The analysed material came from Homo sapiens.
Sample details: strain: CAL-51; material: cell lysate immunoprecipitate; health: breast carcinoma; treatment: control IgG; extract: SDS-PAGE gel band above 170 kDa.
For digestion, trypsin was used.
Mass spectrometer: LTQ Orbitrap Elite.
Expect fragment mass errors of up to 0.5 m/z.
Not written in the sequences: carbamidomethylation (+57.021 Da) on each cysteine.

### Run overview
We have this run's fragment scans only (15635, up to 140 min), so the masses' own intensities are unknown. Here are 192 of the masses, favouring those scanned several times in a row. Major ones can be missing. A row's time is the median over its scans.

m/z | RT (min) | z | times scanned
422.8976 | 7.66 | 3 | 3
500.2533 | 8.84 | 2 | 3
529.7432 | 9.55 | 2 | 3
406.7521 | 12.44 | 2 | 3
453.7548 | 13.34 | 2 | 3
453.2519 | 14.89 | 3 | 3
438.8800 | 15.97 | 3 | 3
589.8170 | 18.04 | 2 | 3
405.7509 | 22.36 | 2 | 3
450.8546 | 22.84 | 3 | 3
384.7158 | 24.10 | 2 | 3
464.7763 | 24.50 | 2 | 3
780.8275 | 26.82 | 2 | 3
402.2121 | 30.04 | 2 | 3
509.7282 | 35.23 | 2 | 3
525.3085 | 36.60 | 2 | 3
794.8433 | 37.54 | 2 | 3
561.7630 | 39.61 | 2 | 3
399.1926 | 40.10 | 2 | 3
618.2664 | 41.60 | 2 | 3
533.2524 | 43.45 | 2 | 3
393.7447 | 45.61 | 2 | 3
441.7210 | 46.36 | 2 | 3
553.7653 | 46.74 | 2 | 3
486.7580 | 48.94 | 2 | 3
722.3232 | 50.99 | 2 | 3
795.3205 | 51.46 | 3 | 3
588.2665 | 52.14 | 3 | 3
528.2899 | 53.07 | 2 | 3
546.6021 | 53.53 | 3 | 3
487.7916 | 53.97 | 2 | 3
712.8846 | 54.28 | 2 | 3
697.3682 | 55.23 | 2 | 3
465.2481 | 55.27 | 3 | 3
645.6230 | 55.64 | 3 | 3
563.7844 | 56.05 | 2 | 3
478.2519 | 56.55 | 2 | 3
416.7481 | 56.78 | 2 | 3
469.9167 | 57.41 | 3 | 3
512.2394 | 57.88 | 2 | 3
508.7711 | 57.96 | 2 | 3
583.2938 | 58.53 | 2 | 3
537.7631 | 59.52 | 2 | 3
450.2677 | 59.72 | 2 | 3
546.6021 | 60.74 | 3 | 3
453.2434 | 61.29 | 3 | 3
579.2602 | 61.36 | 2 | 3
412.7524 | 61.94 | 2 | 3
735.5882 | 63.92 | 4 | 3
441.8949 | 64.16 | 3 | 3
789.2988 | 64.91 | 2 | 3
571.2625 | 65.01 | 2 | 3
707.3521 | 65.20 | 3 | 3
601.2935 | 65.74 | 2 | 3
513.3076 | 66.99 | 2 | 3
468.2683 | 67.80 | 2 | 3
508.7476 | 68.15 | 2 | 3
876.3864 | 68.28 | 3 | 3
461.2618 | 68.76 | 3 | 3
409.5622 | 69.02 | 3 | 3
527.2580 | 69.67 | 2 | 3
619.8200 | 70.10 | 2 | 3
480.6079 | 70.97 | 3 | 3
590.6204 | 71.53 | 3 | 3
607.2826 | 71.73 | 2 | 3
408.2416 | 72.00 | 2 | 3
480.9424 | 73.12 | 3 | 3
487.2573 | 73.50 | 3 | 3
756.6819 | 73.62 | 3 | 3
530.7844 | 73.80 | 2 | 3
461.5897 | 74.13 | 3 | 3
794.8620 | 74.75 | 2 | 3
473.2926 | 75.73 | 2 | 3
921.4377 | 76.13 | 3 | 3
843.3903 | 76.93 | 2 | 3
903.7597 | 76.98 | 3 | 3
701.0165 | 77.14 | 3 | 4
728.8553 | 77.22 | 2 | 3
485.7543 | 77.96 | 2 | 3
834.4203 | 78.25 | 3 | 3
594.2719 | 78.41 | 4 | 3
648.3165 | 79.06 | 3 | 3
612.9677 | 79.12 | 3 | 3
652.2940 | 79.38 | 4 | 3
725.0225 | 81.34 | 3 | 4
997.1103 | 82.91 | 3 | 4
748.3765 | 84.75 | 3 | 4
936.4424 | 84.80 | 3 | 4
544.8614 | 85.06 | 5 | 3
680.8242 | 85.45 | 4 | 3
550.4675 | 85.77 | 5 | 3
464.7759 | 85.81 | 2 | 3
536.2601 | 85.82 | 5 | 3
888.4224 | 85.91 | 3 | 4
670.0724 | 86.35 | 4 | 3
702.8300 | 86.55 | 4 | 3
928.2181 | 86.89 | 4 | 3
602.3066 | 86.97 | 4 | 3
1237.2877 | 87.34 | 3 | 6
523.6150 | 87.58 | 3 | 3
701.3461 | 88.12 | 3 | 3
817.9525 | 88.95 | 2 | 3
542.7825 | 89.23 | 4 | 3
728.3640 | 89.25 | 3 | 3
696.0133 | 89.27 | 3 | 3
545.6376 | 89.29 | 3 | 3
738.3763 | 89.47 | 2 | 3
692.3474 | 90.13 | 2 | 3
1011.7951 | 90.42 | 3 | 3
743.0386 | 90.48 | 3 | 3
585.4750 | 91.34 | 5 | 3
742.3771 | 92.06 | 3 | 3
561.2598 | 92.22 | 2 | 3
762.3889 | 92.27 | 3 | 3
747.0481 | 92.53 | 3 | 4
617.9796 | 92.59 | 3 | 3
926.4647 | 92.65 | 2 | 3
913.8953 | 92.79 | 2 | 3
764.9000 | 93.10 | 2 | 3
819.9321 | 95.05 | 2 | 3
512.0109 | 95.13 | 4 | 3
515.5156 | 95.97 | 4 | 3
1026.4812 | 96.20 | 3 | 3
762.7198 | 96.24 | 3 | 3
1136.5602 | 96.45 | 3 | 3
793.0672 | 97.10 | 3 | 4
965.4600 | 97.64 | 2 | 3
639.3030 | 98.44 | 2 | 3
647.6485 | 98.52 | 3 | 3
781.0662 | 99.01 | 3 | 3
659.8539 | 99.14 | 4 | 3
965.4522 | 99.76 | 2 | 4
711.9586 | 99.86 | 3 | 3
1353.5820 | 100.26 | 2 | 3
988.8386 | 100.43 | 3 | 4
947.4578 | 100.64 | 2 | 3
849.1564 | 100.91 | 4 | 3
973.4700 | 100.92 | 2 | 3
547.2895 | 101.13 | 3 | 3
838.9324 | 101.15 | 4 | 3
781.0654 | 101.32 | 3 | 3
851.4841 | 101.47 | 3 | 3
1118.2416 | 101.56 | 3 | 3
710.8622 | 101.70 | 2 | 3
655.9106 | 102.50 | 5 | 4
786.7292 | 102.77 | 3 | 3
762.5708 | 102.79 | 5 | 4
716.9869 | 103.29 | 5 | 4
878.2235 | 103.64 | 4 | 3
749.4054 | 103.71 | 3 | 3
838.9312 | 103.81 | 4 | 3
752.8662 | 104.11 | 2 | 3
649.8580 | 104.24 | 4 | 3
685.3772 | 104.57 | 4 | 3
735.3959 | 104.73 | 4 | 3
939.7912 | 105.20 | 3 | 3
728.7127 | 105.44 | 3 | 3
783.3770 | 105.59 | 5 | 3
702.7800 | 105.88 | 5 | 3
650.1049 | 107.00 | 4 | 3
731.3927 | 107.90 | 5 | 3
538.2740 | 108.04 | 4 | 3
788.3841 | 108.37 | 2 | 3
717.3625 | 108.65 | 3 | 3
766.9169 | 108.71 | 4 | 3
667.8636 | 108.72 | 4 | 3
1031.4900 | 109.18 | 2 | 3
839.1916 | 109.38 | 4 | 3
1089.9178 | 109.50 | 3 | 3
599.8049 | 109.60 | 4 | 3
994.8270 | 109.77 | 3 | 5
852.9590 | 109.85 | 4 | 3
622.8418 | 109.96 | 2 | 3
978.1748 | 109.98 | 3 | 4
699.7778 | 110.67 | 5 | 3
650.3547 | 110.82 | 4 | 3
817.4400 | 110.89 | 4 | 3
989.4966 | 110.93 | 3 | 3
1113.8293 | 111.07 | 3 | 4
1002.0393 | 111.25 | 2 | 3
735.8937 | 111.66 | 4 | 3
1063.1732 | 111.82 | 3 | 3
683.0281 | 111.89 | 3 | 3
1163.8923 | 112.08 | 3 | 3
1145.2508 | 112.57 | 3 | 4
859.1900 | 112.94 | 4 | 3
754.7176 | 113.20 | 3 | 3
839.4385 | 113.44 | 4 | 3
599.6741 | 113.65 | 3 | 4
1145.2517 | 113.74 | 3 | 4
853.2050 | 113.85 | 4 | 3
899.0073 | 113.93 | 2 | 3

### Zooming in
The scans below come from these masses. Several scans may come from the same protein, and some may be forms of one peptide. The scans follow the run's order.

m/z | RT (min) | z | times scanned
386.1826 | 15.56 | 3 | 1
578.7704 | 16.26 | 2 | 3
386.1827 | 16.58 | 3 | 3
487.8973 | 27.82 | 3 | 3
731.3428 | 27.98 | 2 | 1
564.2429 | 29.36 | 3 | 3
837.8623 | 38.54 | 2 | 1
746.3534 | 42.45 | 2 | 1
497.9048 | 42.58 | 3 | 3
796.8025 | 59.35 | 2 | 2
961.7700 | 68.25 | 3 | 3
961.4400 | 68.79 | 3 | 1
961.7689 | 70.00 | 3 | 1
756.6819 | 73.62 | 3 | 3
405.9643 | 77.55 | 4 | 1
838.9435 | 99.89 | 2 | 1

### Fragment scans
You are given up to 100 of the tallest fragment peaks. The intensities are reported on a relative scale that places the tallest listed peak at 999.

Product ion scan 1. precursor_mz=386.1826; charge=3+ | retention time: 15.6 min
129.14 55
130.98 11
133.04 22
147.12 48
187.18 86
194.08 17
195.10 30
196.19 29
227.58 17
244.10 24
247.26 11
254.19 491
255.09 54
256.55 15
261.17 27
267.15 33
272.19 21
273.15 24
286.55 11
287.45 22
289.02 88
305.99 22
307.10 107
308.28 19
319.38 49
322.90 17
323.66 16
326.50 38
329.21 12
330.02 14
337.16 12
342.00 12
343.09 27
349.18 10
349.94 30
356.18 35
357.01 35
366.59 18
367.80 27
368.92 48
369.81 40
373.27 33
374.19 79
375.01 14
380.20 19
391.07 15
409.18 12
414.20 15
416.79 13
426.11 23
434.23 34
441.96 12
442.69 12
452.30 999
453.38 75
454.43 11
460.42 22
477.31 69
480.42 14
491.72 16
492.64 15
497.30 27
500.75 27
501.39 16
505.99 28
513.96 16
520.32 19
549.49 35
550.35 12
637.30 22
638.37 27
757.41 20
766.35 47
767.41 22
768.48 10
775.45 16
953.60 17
Fragment ions:
* 452.30 = y7++
* 254.19 = b2
* 307.10 = y2
* 289.02 = y2-H2O
* 187.18 = b3-H2O++
* 374.19 = b3-NH3
* 477.31 = y4
* 319.38 = y5++
* 147.12 = y1
* 766.35 = y6
* 373.27 = b3-H2O
* 500.75 = y8++
* 637.30 = y5
* 767.41 = y6 iso1
* 375.01 = b3-NH3 iso1
Top hit: RPHECGICK
Posterior probability: 99%
Alternative assignments: none

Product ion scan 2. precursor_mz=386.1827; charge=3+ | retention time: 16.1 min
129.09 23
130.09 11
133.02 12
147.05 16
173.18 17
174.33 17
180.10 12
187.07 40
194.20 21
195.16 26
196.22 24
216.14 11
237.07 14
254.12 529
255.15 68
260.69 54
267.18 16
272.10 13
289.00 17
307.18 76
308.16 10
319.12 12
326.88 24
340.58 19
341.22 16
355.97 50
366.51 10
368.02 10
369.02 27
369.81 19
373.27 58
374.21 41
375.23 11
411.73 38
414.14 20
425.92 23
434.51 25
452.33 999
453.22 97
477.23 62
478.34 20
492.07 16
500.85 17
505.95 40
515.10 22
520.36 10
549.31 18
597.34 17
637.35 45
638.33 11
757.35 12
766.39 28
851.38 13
Same precursor as scan 1. The peaks in common include that scan's b2, y2, y4, y5, y6 and y7++.
Fragment ions:
* 452.33 = y7++
* 254.12 = b2
* 307.18 = y2
* 477.23 = y4
* 373.27 = b3-H2O
* 260.69 = b4++
* 637.35 = y5
* 505.95 = b8++
* 766.39 = y6
* 425.92 = b7++
* 478.34 = y4 iso1
* 638.33 = y5 iso1
Top hit: RPHECGICK
Posterior probability: 99%
Alternative assignments: none

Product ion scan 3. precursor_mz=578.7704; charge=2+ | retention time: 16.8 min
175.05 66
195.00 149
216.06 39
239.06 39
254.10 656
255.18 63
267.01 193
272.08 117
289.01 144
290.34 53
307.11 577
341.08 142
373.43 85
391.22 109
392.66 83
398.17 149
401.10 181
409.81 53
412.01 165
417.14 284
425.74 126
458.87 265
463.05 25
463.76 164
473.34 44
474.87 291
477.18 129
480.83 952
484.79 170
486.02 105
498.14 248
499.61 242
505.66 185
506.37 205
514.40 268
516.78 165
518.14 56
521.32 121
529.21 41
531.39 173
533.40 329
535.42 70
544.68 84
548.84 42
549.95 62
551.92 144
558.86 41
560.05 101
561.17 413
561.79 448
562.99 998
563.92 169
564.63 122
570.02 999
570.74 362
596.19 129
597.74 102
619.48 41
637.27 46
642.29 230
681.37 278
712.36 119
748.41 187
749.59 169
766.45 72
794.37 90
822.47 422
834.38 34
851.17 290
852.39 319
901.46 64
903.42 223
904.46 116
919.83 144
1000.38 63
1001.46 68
The same neutral mass as scan 2, in a different charge state. Shared peaks include that scan's b2, y2, y4, y5 and y6.
Fragment ions:
* 570.02 = p-H2O++
* 254.10 = b2
* 307.11 = y2
* 570.74 = p-NH3++
* 903.42 = y7
* 289.01 = y2-H2O
* 477.18 = y4
* 904.46 = y7 iso1
* 391.22 = b3
* 766.45 = y6
* 1000.38 = y8
* 637.27 = y5
* 239.06 = y4++
Top hit: RPHECGICK
Posterior probability: 99%
Alternative assignments: none

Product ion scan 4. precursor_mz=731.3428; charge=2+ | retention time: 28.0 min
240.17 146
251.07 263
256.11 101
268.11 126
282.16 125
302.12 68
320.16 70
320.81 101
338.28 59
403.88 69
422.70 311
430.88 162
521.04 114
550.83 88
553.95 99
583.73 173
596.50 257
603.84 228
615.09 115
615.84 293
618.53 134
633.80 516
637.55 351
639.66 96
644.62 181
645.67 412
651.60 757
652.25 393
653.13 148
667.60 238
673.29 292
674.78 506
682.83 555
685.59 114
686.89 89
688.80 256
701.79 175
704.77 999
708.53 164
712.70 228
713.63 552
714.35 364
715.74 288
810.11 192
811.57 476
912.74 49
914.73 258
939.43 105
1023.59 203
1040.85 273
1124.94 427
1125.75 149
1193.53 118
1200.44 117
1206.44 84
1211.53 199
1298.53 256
Fragment ions:
* 713.63 = y5
* 1124.94 = y9
* 1040.85 = b9
* 1125.75 = y9 iso1
* 320.16 = b3-H2O
* 338.28 = b3
* 912.74 = b8
Top hit: LHSGEKPYQCDK
Posterior probability: 99%
Alternative assignments: none

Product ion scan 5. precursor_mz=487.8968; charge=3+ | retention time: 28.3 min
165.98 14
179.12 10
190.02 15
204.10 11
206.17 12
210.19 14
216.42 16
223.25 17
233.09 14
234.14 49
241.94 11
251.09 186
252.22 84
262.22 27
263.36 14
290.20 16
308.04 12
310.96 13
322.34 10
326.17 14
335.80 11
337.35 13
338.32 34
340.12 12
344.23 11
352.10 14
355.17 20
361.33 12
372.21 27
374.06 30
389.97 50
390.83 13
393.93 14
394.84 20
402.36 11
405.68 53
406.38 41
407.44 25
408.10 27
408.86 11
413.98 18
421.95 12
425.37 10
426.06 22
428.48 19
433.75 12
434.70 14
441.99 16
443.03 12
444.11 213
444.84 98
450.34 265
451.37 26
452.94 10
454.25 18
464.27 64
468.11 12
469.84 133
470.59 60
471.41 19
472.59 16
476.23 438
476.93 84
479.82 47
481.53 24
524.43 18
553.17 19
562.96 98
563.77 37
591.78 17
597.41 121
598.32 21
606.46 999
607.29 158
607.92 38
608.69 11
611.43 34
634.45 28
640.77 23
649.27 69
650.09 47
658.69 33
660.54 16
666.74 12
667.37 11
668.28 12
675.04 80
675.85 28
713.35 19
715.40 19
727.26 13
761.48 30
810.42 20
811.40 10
Fragment ions:
* 606.46 = y10++
* 450.34 = y11+++
* 251.09 = b2
* 469.84 = y7++
* 597.41 = y10-H2O++
* 562.96 = y9++
* 675.04 = y11++
* 405.68 = y6++
* 338.32 = b3
* 262.22 = y2
* 810.42 = y6
* 811.40 = y6 iso1
Top hit: LHSGEKPYQCDK
Posterior probability: 99%
Alternative assignments: none

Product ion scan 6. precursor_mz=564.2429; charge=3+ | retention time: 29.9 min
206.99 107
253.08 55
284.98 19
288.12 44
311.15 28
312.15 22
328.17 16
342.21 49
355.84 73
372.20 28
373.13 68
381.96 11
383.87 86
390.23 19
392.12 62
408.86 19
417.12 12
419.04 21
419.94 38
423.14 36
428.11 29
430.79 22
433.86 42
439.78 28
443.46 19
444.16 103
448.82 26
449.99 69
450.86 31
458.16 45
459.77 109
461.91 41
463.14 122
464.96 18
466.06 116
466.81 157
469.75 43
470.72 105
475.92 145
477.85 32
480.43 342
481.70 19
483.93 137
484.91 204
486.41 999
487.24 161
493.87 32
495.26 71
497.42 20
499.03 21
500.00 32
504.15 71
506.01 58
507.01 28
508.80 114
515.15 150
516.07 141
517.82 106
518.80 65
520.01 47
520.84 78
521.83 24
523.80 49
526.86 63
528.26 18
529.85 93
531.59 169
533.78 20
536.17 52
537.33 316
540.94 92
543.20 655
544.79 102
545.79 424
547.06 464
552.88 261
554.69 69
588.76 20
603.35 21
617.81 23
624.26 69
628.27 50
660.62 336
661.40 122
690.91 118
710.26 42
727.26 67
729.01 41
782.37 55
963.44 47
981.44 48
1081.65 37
Fragment ions:
* 486.41 = y12+++
* 660.62 = y11++
* 463.14 = y7++
* 206.99 = a2
* 544.79 = y8++
* 383.87 = b7++
* 981.44 = b9
* 710.26 = y5
* 729.01 = y12++
* 372.20 = b3
* 603.35 = b6
Top hit: FSHSGSYSQHM[Oxidation]NHR
Posterior probability: 90%
Alternative assignments: none

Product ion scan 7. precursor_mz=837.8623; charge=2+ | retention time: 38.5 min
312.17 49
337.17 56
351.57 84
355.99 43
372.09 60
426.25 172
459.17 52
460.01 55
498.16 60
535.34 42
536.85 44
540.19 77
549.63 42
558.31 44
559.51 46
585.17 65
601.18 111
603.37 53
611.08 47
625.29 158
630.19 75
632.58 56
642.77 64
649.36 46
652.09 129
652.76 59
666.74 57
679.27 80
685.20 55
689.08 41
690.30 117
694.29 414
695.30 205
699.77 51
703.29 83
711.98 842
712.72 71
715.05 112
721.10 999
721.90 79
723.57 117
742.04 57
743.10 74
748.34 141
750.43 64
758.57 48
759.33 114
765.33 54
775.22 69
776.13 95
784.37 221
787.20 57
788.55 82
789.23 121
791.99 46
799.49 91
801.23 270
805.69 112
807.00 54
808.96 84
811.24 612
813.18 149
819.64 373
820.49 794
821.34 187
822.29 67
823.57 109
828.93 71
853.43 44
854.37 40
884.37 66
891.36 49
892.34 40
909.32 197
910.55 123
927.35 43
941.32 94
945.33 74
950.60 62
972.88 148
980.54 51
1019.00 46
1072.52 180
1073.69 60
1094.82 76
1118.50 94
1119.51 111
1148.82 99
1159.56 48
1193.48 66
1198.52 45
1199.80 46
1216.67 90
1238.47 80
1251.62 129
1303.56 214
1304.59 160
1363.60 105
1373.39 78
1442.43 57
Against scan 6, the neutral mass is about 16.00 Da lighter. Recurring here: that scan's b3 and b6. Moved by the same mass, divided by the ion's charge: scan 6's y5 to 694.29, y8++ to 536.85, y12++ to 721.10.
Fragment ions:
* 721.10 = y12++
* 711.98 = y12-H2O++
* 694.29 = y5
* 1303.56 = y11
* 695.30 = y5 iso1
* 909.32 = y7
* 1072.52 = y8
* 426.25 = y3
* 1304.59 = y11 iso1
* 625.29 = b11++
* 748.34 = b7-H2O
* 1363.60 = b12
* 1118.50 = b10
* 1216.67 = y10
* 540.19 = y4-NH3
* 828.93 = p-H2O++
* 585.17 = b6-H2O
* 372.09 = b3
* 1073.69 = y8 iso1
* 498.16 = b5-H2O
* 603.37 = b6
* 459.17 = b4
* 891.36 = y7-H2O
* 312.17 = y2
* 1159.56 = y9
* 1198.52 = y10-H2O
* 536.85 = y8++
* 853.43 = b8
Top hit: FSHSGSYSQHMNHR
Posterior probability: 99%
Alternative assignments: none

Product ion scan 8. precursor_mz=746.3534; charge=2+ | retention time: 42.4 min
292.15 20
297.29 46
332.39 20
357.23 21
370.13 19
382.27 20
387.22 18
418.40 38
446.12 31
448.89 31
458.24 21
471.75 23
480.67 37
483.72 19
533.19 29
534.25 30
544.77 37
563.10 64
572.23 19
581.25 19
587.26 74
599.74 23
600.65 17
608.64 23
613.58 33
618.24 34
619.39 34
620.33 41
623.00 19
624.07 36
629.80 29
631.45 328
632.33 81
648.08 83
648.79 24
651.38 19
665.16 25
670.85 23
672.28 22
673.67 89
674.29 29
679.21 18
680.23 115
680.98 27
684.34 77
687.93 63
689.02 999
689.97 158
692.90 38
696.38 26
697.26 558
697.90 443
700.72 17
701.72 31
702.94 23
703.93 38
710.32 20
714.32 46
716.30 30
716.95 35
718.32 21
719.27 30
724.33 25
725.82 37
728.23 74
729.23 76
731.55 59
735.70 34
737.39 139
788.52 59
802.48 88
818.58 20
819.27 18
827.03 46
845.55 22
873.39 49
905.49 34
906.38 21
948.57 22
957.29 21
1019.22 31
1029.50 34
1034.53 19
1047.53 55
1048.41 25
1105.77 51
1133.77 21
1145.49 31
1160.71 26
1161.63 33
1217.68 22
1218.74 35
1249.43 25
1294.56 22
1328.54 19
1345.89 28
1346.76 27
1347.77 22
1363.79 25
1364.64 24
Fragment ions:
* 689.02 = y13++
* 631.45 = y12++
* 737.39 = p-H2O++
* 680.23 = y13-H2O++
* 673.67 = b13++
* 802.48 = b7
* 587.26 = b5
* 1047.53 = b10
* 873.39 = b8
* 1029.50 = b10-H2O
* 619.39 = y6
* 905.49 = y9
* 674.29 = b6
* 1160.71 = b11
* 1048.41 = b10 iso1
* 1217.68 = b12
* 906.38 = y9 iso1
* 458.24 = b4
* 818.58 = y8
* 332.39 = y3
* 387.22 = b3
Top hit: DDRAESQASSLGQK
Posterior probability: 99%
Alternative assignments: none

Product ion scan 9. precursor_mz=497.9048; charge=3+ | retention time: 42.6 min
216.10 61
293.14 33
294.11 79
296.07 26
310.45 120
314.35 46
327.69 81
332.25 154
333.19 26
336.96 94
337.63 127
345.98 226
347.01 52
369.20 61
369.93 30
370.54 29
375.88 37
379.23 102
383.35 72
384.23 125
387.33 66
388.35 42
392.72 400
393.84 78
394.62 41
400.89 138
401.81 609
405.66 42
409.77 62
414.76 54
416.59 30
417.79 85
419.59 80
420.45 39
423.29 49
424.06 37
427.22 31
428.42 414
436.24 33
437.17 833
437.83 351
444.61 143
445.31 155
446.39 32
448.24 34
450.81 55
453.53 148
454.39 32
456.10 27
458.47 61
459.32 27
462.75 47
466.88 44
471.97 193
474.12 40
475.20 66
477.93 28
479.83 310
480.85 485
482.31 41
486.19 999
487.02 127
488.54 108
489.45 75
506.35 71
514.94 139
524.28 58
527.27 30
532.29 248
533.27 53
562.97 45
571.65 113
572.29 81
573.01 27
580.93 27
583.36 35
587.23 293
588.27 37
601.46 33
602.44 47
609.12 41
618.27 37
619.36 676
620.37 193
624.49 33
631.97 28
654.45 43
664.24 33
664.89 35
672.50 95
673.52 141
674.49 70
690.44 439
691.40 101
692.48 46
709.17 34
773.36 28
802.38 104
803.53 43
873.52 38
Same neutral mass as scan 8, at another charge and at about the same time. Recurring here: that scan's b5, b7, b13++, y3 and y6.
Fragment ions:
* 437.17 = b8++
* 619.36 = y6
* 401.81 = b7++
* 480.85 = b9++
* 690.44 = y7
* 428.42 = b8-H2O++
* 392.72 = b7-H2O++
* 587.23 = b5
* 532.29 = y5
* 345.98 = y7++
* 471.97 = b9-H2O++
* 620.37 = y6 iso1
* 445.31 = y4
* 332.25 = y3
* 453.53 = y9++
* 673.52 = b13++
* 337.63 = b6++
* 310.45 = y6++
* 802.38 = b7
* 691.40 = y7 iso1
* 369.20 = b3-H2O
* 533.27 = y5 iso1
* 803.53 = b7 iso1
* 588.27 = b5 iso1
* 446.39 = y4 iso1
Top hit: DDRAESQASSLGQK
Posterior probability: 99%
Alternative assignments: none

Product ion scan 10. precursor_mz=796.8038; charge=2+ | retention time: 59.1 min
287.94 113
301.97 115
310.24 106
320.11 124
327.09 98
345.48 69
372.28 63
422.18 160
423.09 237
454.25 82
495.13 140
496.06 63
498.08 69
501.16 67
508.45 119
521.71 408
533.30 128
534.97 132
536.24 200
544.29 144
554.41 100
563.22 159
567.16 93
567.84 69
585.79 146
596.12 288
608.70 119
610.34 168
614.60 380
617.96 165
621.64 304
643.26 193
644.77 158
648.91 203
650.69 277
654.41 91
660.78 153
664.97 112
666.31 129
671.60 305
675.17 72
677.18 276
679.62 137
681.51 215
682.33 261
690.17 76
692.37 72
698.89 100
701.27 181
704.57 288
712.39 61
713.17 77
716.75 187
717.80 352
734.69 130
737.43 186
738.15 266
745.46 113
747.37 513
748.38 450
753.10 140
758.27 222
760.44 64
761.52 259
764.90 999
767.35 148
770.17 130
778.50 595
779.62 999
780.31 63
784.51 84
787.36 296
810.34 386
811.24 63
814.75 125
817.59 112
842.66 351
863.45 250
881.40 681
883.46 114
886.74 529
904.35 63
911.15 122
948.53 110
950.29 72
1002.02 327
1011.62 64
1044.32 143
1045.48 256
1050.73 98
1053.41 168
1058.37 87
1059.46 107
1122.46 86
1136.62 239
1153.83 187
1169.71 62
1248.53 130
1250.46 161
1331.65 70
Fragment ions:
* 881.40 = y7
* 810.34 = y6
* 422.18 = y3
* 1044.32 = y8
* 1248.53 = y10
* 327.09 = b3-H2O
* 1058.37 = b9
* 1331.65 = b11
* 811.24 = y6 iso1
* 712.39 = b6
Top hit: TENGM[Oxidation]YACDLCDK
Posterior probability: 99%
Alternative assignments: none

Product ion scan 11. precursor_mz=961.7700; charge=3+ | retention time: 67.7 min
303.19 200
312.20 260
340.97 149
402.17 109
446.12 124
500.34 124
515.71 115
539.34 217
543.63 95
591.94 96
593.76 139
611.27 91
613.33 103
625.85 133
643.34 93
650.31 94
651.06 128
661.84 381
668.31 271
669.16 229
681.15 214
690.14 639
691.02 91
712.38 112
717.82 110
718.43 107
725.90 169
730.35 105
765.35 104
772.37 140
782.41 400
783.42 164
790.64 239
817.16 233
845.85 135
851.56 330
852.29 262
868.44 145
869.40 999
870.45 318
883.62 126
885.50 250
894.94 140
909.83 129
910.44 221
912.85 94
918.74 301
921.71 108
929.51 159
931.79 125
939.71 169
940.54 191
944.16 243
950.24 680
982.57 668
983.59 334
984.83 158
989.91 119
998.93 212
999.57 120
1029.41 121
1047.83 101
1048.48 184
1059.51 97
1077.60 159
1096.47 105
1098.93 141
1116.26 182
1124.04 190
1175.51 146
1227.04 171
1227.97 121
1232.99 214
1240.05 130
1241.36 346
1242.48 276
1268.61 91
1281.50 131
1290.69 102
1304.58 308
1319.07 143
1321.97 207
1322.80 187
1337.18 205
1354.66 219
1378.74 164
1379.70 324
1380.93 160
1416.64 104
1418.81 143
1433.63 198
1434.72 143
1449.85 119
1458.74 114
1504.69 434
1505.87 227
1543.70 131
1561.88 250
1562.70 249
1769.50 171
Fragment ions:
* 690.14 = y13++ or y19+++
* 1504.69 = b13
* 661.84 = y12++
* 1241.36 = b22++
* 1379.70 = y13
* 870.45 = y8
* 1304.58 = b11
* 918.74 = y17++ or y25+++
* 668.31 = y6
* 312.20 = b3-H2O
* 885.50 = b16-H2O++
* 790.64 = y15++
* 1505.87 = b13 iso1
* 539.34 = y5
* 303.19 = y3
* 1433.63 = b12
* 725.90 = y14++
* 783.42 = y7
* 1077.60 = y20++
* 1175.51 = b10
* 1434.72 = b12 iso1
* 772.37 = b14-H2O++
* 1543.70 = b14-H2O
* 712.38 = b6-H2O
* 402.17 = y4
* 730.35 = b6
* 1416.64 = b12-NH3
* 613.33 = y11++ or y17+++
Top hit: EAEERDSTEQEEAGPEILSN[Deamidated]EHVGAR
Posterior probability: 25%
Alternative assignments: EAEERDSTEQEEAGPEILSNEHVGAR picked at isotope +1, 25%; none of these, 50%
The extra dalton could be deamidation or an isotope peak.

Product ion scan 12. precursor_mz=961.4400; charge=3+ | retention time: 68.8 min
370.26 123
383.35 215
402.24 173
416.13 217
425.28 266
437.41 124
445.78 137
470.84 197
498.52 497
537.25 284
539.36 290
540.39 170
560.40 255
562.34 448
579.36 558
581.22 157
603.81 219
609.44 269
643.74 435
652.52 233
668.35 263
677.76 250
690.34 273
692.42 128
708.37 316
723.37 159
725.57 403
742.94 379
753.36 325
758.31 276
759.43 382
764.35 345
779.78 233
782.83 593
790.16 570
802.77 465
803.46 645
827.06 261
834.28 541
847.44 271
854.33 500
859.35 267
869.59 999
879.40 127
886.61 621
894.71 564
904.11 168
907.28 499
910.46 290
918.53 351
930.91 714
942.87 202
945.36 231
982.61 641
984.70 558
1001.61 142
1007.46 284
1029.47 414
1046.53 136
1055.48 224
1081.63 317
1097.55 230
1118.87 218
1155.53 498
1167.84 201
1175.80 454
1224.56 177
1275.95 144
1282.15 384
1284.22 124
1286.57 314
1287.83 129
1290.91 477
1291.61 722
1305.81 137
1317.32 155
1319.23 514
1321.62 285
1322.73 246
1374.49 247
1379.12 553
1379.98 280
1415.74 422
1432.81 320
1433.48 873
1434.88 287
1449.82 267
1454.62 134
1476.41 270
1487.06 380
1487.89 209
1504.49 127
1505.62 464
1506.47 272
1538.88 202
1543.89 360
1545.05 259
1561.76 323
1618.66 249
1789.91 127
Fragment ions:
* 869.59 = y8
* 982.61 = y9
* 782.83 = y7
* 790.16 = y15++
* 894.71 = b16++
* 1379.12 = y13
* 1319.23 = b24++
* 1290.91 = b23++
* 1175.80 = b10
* 1415.74 = b12-H2O
* 725.57 = y14++
* 918.53 = b8 or y17++
* 1561.76 = b14
* 539.36 = y5
* 1379.98 = y13 iso1
* 690.34 = y13++
* 1449.82 = y14
* 668.35 = y6
* 402.24 = y4
Top hit: EAEERDSTEQEEAGPEILSNEHVGAR
Posterior probability: 99%
Alternative assignments: none

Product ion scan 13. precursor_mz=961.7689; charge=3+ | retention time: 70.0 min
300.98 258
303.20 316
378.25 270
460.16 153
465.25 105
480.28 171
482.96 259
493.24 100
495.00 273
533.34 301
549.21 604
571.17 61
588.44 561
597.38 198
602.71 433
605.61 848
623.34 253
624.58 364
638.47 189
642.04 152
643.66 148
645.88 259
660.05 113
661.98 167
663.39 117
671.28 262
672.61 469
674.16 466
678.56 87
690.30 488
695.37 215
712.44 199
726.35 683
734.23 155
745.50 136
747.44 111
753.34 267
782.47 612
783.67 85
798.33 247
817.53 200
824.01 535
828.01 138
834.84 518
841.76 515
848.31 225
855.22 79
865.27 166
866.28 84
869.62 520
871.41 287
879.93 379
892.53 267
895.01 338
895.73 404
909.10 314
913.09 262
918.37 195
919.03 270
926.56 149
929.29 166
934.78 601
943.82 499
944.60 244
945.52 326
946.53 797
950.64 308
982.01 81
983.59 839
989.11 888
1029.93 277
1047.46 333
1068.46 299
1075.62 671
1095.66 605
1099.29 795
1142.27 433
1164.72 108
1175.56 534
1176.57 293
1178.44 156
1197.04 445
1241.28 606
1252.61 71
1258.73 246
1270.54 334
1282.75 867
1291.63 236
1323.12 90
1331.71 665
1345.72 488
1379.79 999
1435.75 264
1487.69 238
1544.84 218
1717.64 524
Fragment ions: no assignments
Top hit: unidentified

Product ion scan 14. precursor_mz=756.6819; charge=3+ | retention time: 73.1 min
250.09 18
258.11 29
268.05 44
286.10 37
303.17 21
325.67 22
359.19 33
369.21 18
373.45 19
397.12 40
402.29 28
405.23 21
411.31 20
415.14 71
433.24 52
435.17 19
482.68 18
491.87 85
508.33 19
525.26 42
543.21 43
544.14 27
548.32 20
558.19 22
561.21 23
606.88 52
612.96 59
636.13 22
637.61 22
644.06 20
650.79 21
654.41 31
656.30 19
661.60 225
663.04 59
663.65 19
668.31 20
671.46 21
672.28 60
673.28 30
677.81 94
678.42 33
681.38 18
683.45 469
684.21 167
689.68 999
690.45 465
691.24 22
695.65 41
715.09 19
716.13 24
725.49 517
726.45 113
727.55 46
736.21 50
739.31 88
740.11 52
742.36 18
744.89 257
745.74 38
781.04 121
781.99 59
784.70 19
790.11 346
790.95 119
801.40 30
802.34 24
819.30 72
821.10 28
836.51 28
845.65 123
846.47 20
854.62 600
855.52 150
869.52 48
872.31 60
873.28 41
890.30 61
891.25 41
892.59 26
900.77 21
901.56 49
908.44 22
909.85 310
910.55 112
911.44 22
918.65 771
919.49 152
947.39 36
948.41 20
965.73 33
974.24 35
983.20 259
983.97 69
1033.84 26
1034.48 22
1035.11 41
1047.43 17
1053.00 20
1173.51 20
Against scan 12, the neutral mass is about 614.27 Da lighter. The peaks in common include scan 12's y4, y6, y8, y14++ and y15++. Moved by the same mass: that scan's b10 to 561.21 (b5 here), b14 to 947.39 (b9 here).
Fragment ions:
* 689.68 = y13++ or y19+++
* 918.65 = y17++
* 854.62 = y16++
* 725.49 = y14++
* 790.11 = y15++
* 983.20 = y18++
* 661.60 = y12++
* 845.65 = y16-H2O++
* 781.04 = y15-H2O++
* 491.87 = y9++
* 819.30 = b7
* 415.14 = b4-H2O
* 890.30 = b8
* 872.31 = b8-H2O
* 672.28 = b6-H2O
* 433.24 = b4
* 869.52 = y8
* 543.21 = b5-H2O
* 891.25 = b8 iso1
* 947.39 = b9
* 402.29 = y4
* 561.21 = b5
* 303.17 = y3
* 668.31 = y6
* 1173.51 = b11
* 948.41 = b9 iso1
Top hit: DSTEQEEAGPEILSNEHVGAR
Posterior probability: 99%
Alternative assignments: none

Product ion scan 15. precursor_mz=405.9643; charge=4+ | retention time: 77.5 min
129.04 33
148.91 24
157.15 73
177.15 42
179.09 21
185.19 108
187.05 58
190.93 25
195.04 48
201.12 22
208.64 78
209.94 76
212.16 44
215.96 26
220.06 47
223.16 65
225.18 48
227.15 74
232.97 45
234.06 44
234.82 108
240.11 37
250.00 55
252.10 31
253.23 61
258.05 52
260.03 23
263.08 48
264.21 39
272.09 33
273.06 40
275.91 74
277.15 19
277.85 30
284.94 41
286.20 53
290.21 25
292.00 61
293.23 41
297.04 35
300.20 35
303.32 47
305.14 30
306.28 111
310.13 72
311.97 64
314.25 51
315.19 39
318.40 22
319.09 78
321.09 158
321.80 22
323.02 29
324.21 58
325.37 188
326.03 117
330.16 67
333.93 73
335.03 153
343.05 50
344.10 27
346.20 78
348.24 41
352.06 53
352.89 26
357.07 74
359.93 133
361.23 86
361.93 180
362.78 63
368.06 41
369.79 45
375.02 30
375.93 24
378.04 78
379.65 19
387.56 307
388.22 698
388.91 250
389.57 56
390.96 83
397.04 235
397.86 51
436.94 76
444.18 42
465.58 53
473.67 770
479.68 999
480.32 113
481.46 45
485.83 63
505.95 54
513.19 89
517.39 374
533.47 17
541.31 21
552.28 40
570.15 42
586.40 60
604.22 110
Fragment ions: no assignments
Top hit: none found

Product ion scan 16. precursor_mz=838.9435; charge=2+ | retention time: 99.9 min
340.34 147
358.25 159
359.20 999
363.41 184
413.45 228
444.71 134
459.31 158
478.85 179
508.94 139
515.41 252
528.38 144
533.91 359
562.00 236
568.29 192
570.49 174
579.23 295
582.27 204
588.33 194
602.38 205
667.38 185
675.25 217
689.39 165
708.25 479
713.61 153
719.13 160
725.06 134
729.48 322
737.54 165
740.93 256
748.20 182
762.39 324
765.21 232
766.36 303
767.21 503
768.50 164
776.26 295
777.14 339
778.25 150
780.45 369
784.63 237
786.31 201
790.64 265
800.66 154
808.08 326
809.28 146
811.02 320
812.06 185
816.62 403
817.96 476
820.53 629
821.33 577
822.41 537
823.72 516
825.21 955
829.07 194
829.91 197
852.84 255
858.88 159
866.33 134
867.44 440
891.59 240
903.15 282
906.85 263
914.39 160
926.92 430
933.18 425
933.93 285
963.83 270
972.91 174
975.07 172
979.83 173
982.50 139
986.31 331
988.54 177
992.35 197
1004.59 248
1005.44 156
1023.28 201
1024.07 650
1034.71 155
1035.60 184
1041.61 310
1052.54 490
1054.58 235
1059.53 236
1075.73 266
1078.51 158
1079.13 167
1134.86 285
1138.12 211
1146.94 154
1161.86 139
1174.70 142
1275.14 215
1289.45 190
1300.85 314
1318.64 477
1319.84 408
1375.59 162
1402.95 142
Fragment ions: no assignments
Top hit: unidentified

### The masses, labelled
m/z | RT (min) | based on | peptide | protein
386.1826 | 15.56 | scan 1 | RPHECGICK | ZEB1
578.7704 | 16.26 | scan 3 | RPHECGICK | ZEB1
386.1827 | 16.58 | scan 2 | RPHECGICK | ZEB1
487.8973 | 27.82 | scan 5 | LHSGEKPYQCDK | ZEB1 (or a close relative)
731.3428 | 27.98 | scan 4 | LHSGEKPYQCDK | ZEB1 (or a close relative)
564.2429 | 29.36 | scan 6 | FSHSGSYSQHM[Oxidation]NHR | ZEB1 (or a close relative)
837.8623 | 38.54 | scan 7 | FSHSGSYSQHMNHR | ZEB1 (or a close relative)
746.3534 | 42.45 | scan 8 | DDRAESQASSLGQK | ZEB1
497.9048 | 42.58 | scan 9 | DDRAESQASSLGQK | ZEB1
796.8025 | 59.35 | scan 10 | TENGM[Oxidation]YACDLCDK | ZEB1
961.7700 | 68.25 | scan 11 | EAEERDSTEQEEAGPEILSN[Deamidated]EHVGAR (only a guess) | ZEB1, if the peptide is right
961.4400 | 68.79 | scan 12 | EAEERDSTEQEEAGPEILSNEHVGAR | ZEB1
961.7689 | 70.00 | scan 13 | unassigned | -
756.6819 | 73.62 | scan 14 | DSTEQEEAGPEILSNEHVGAR | ZEB1
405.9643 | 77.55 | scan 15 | unassigned | -
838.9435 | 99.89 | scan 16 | unassigned | -

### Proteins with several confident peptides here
- Scans 1, 2, 3, 4, 5, 6, 7, 8, 9, 10, 12 and 14: 7 peptides of Zinc finger E-box-binding homeobox 1 (ZEB1, P37275). These scans cover residues 899-911, 930-938, 953-964, 969-982, 989-1014 and 1095-1108 of its 1124 residues. 2 of the peptides could also come from a close relative. Scan 11 may belong here too.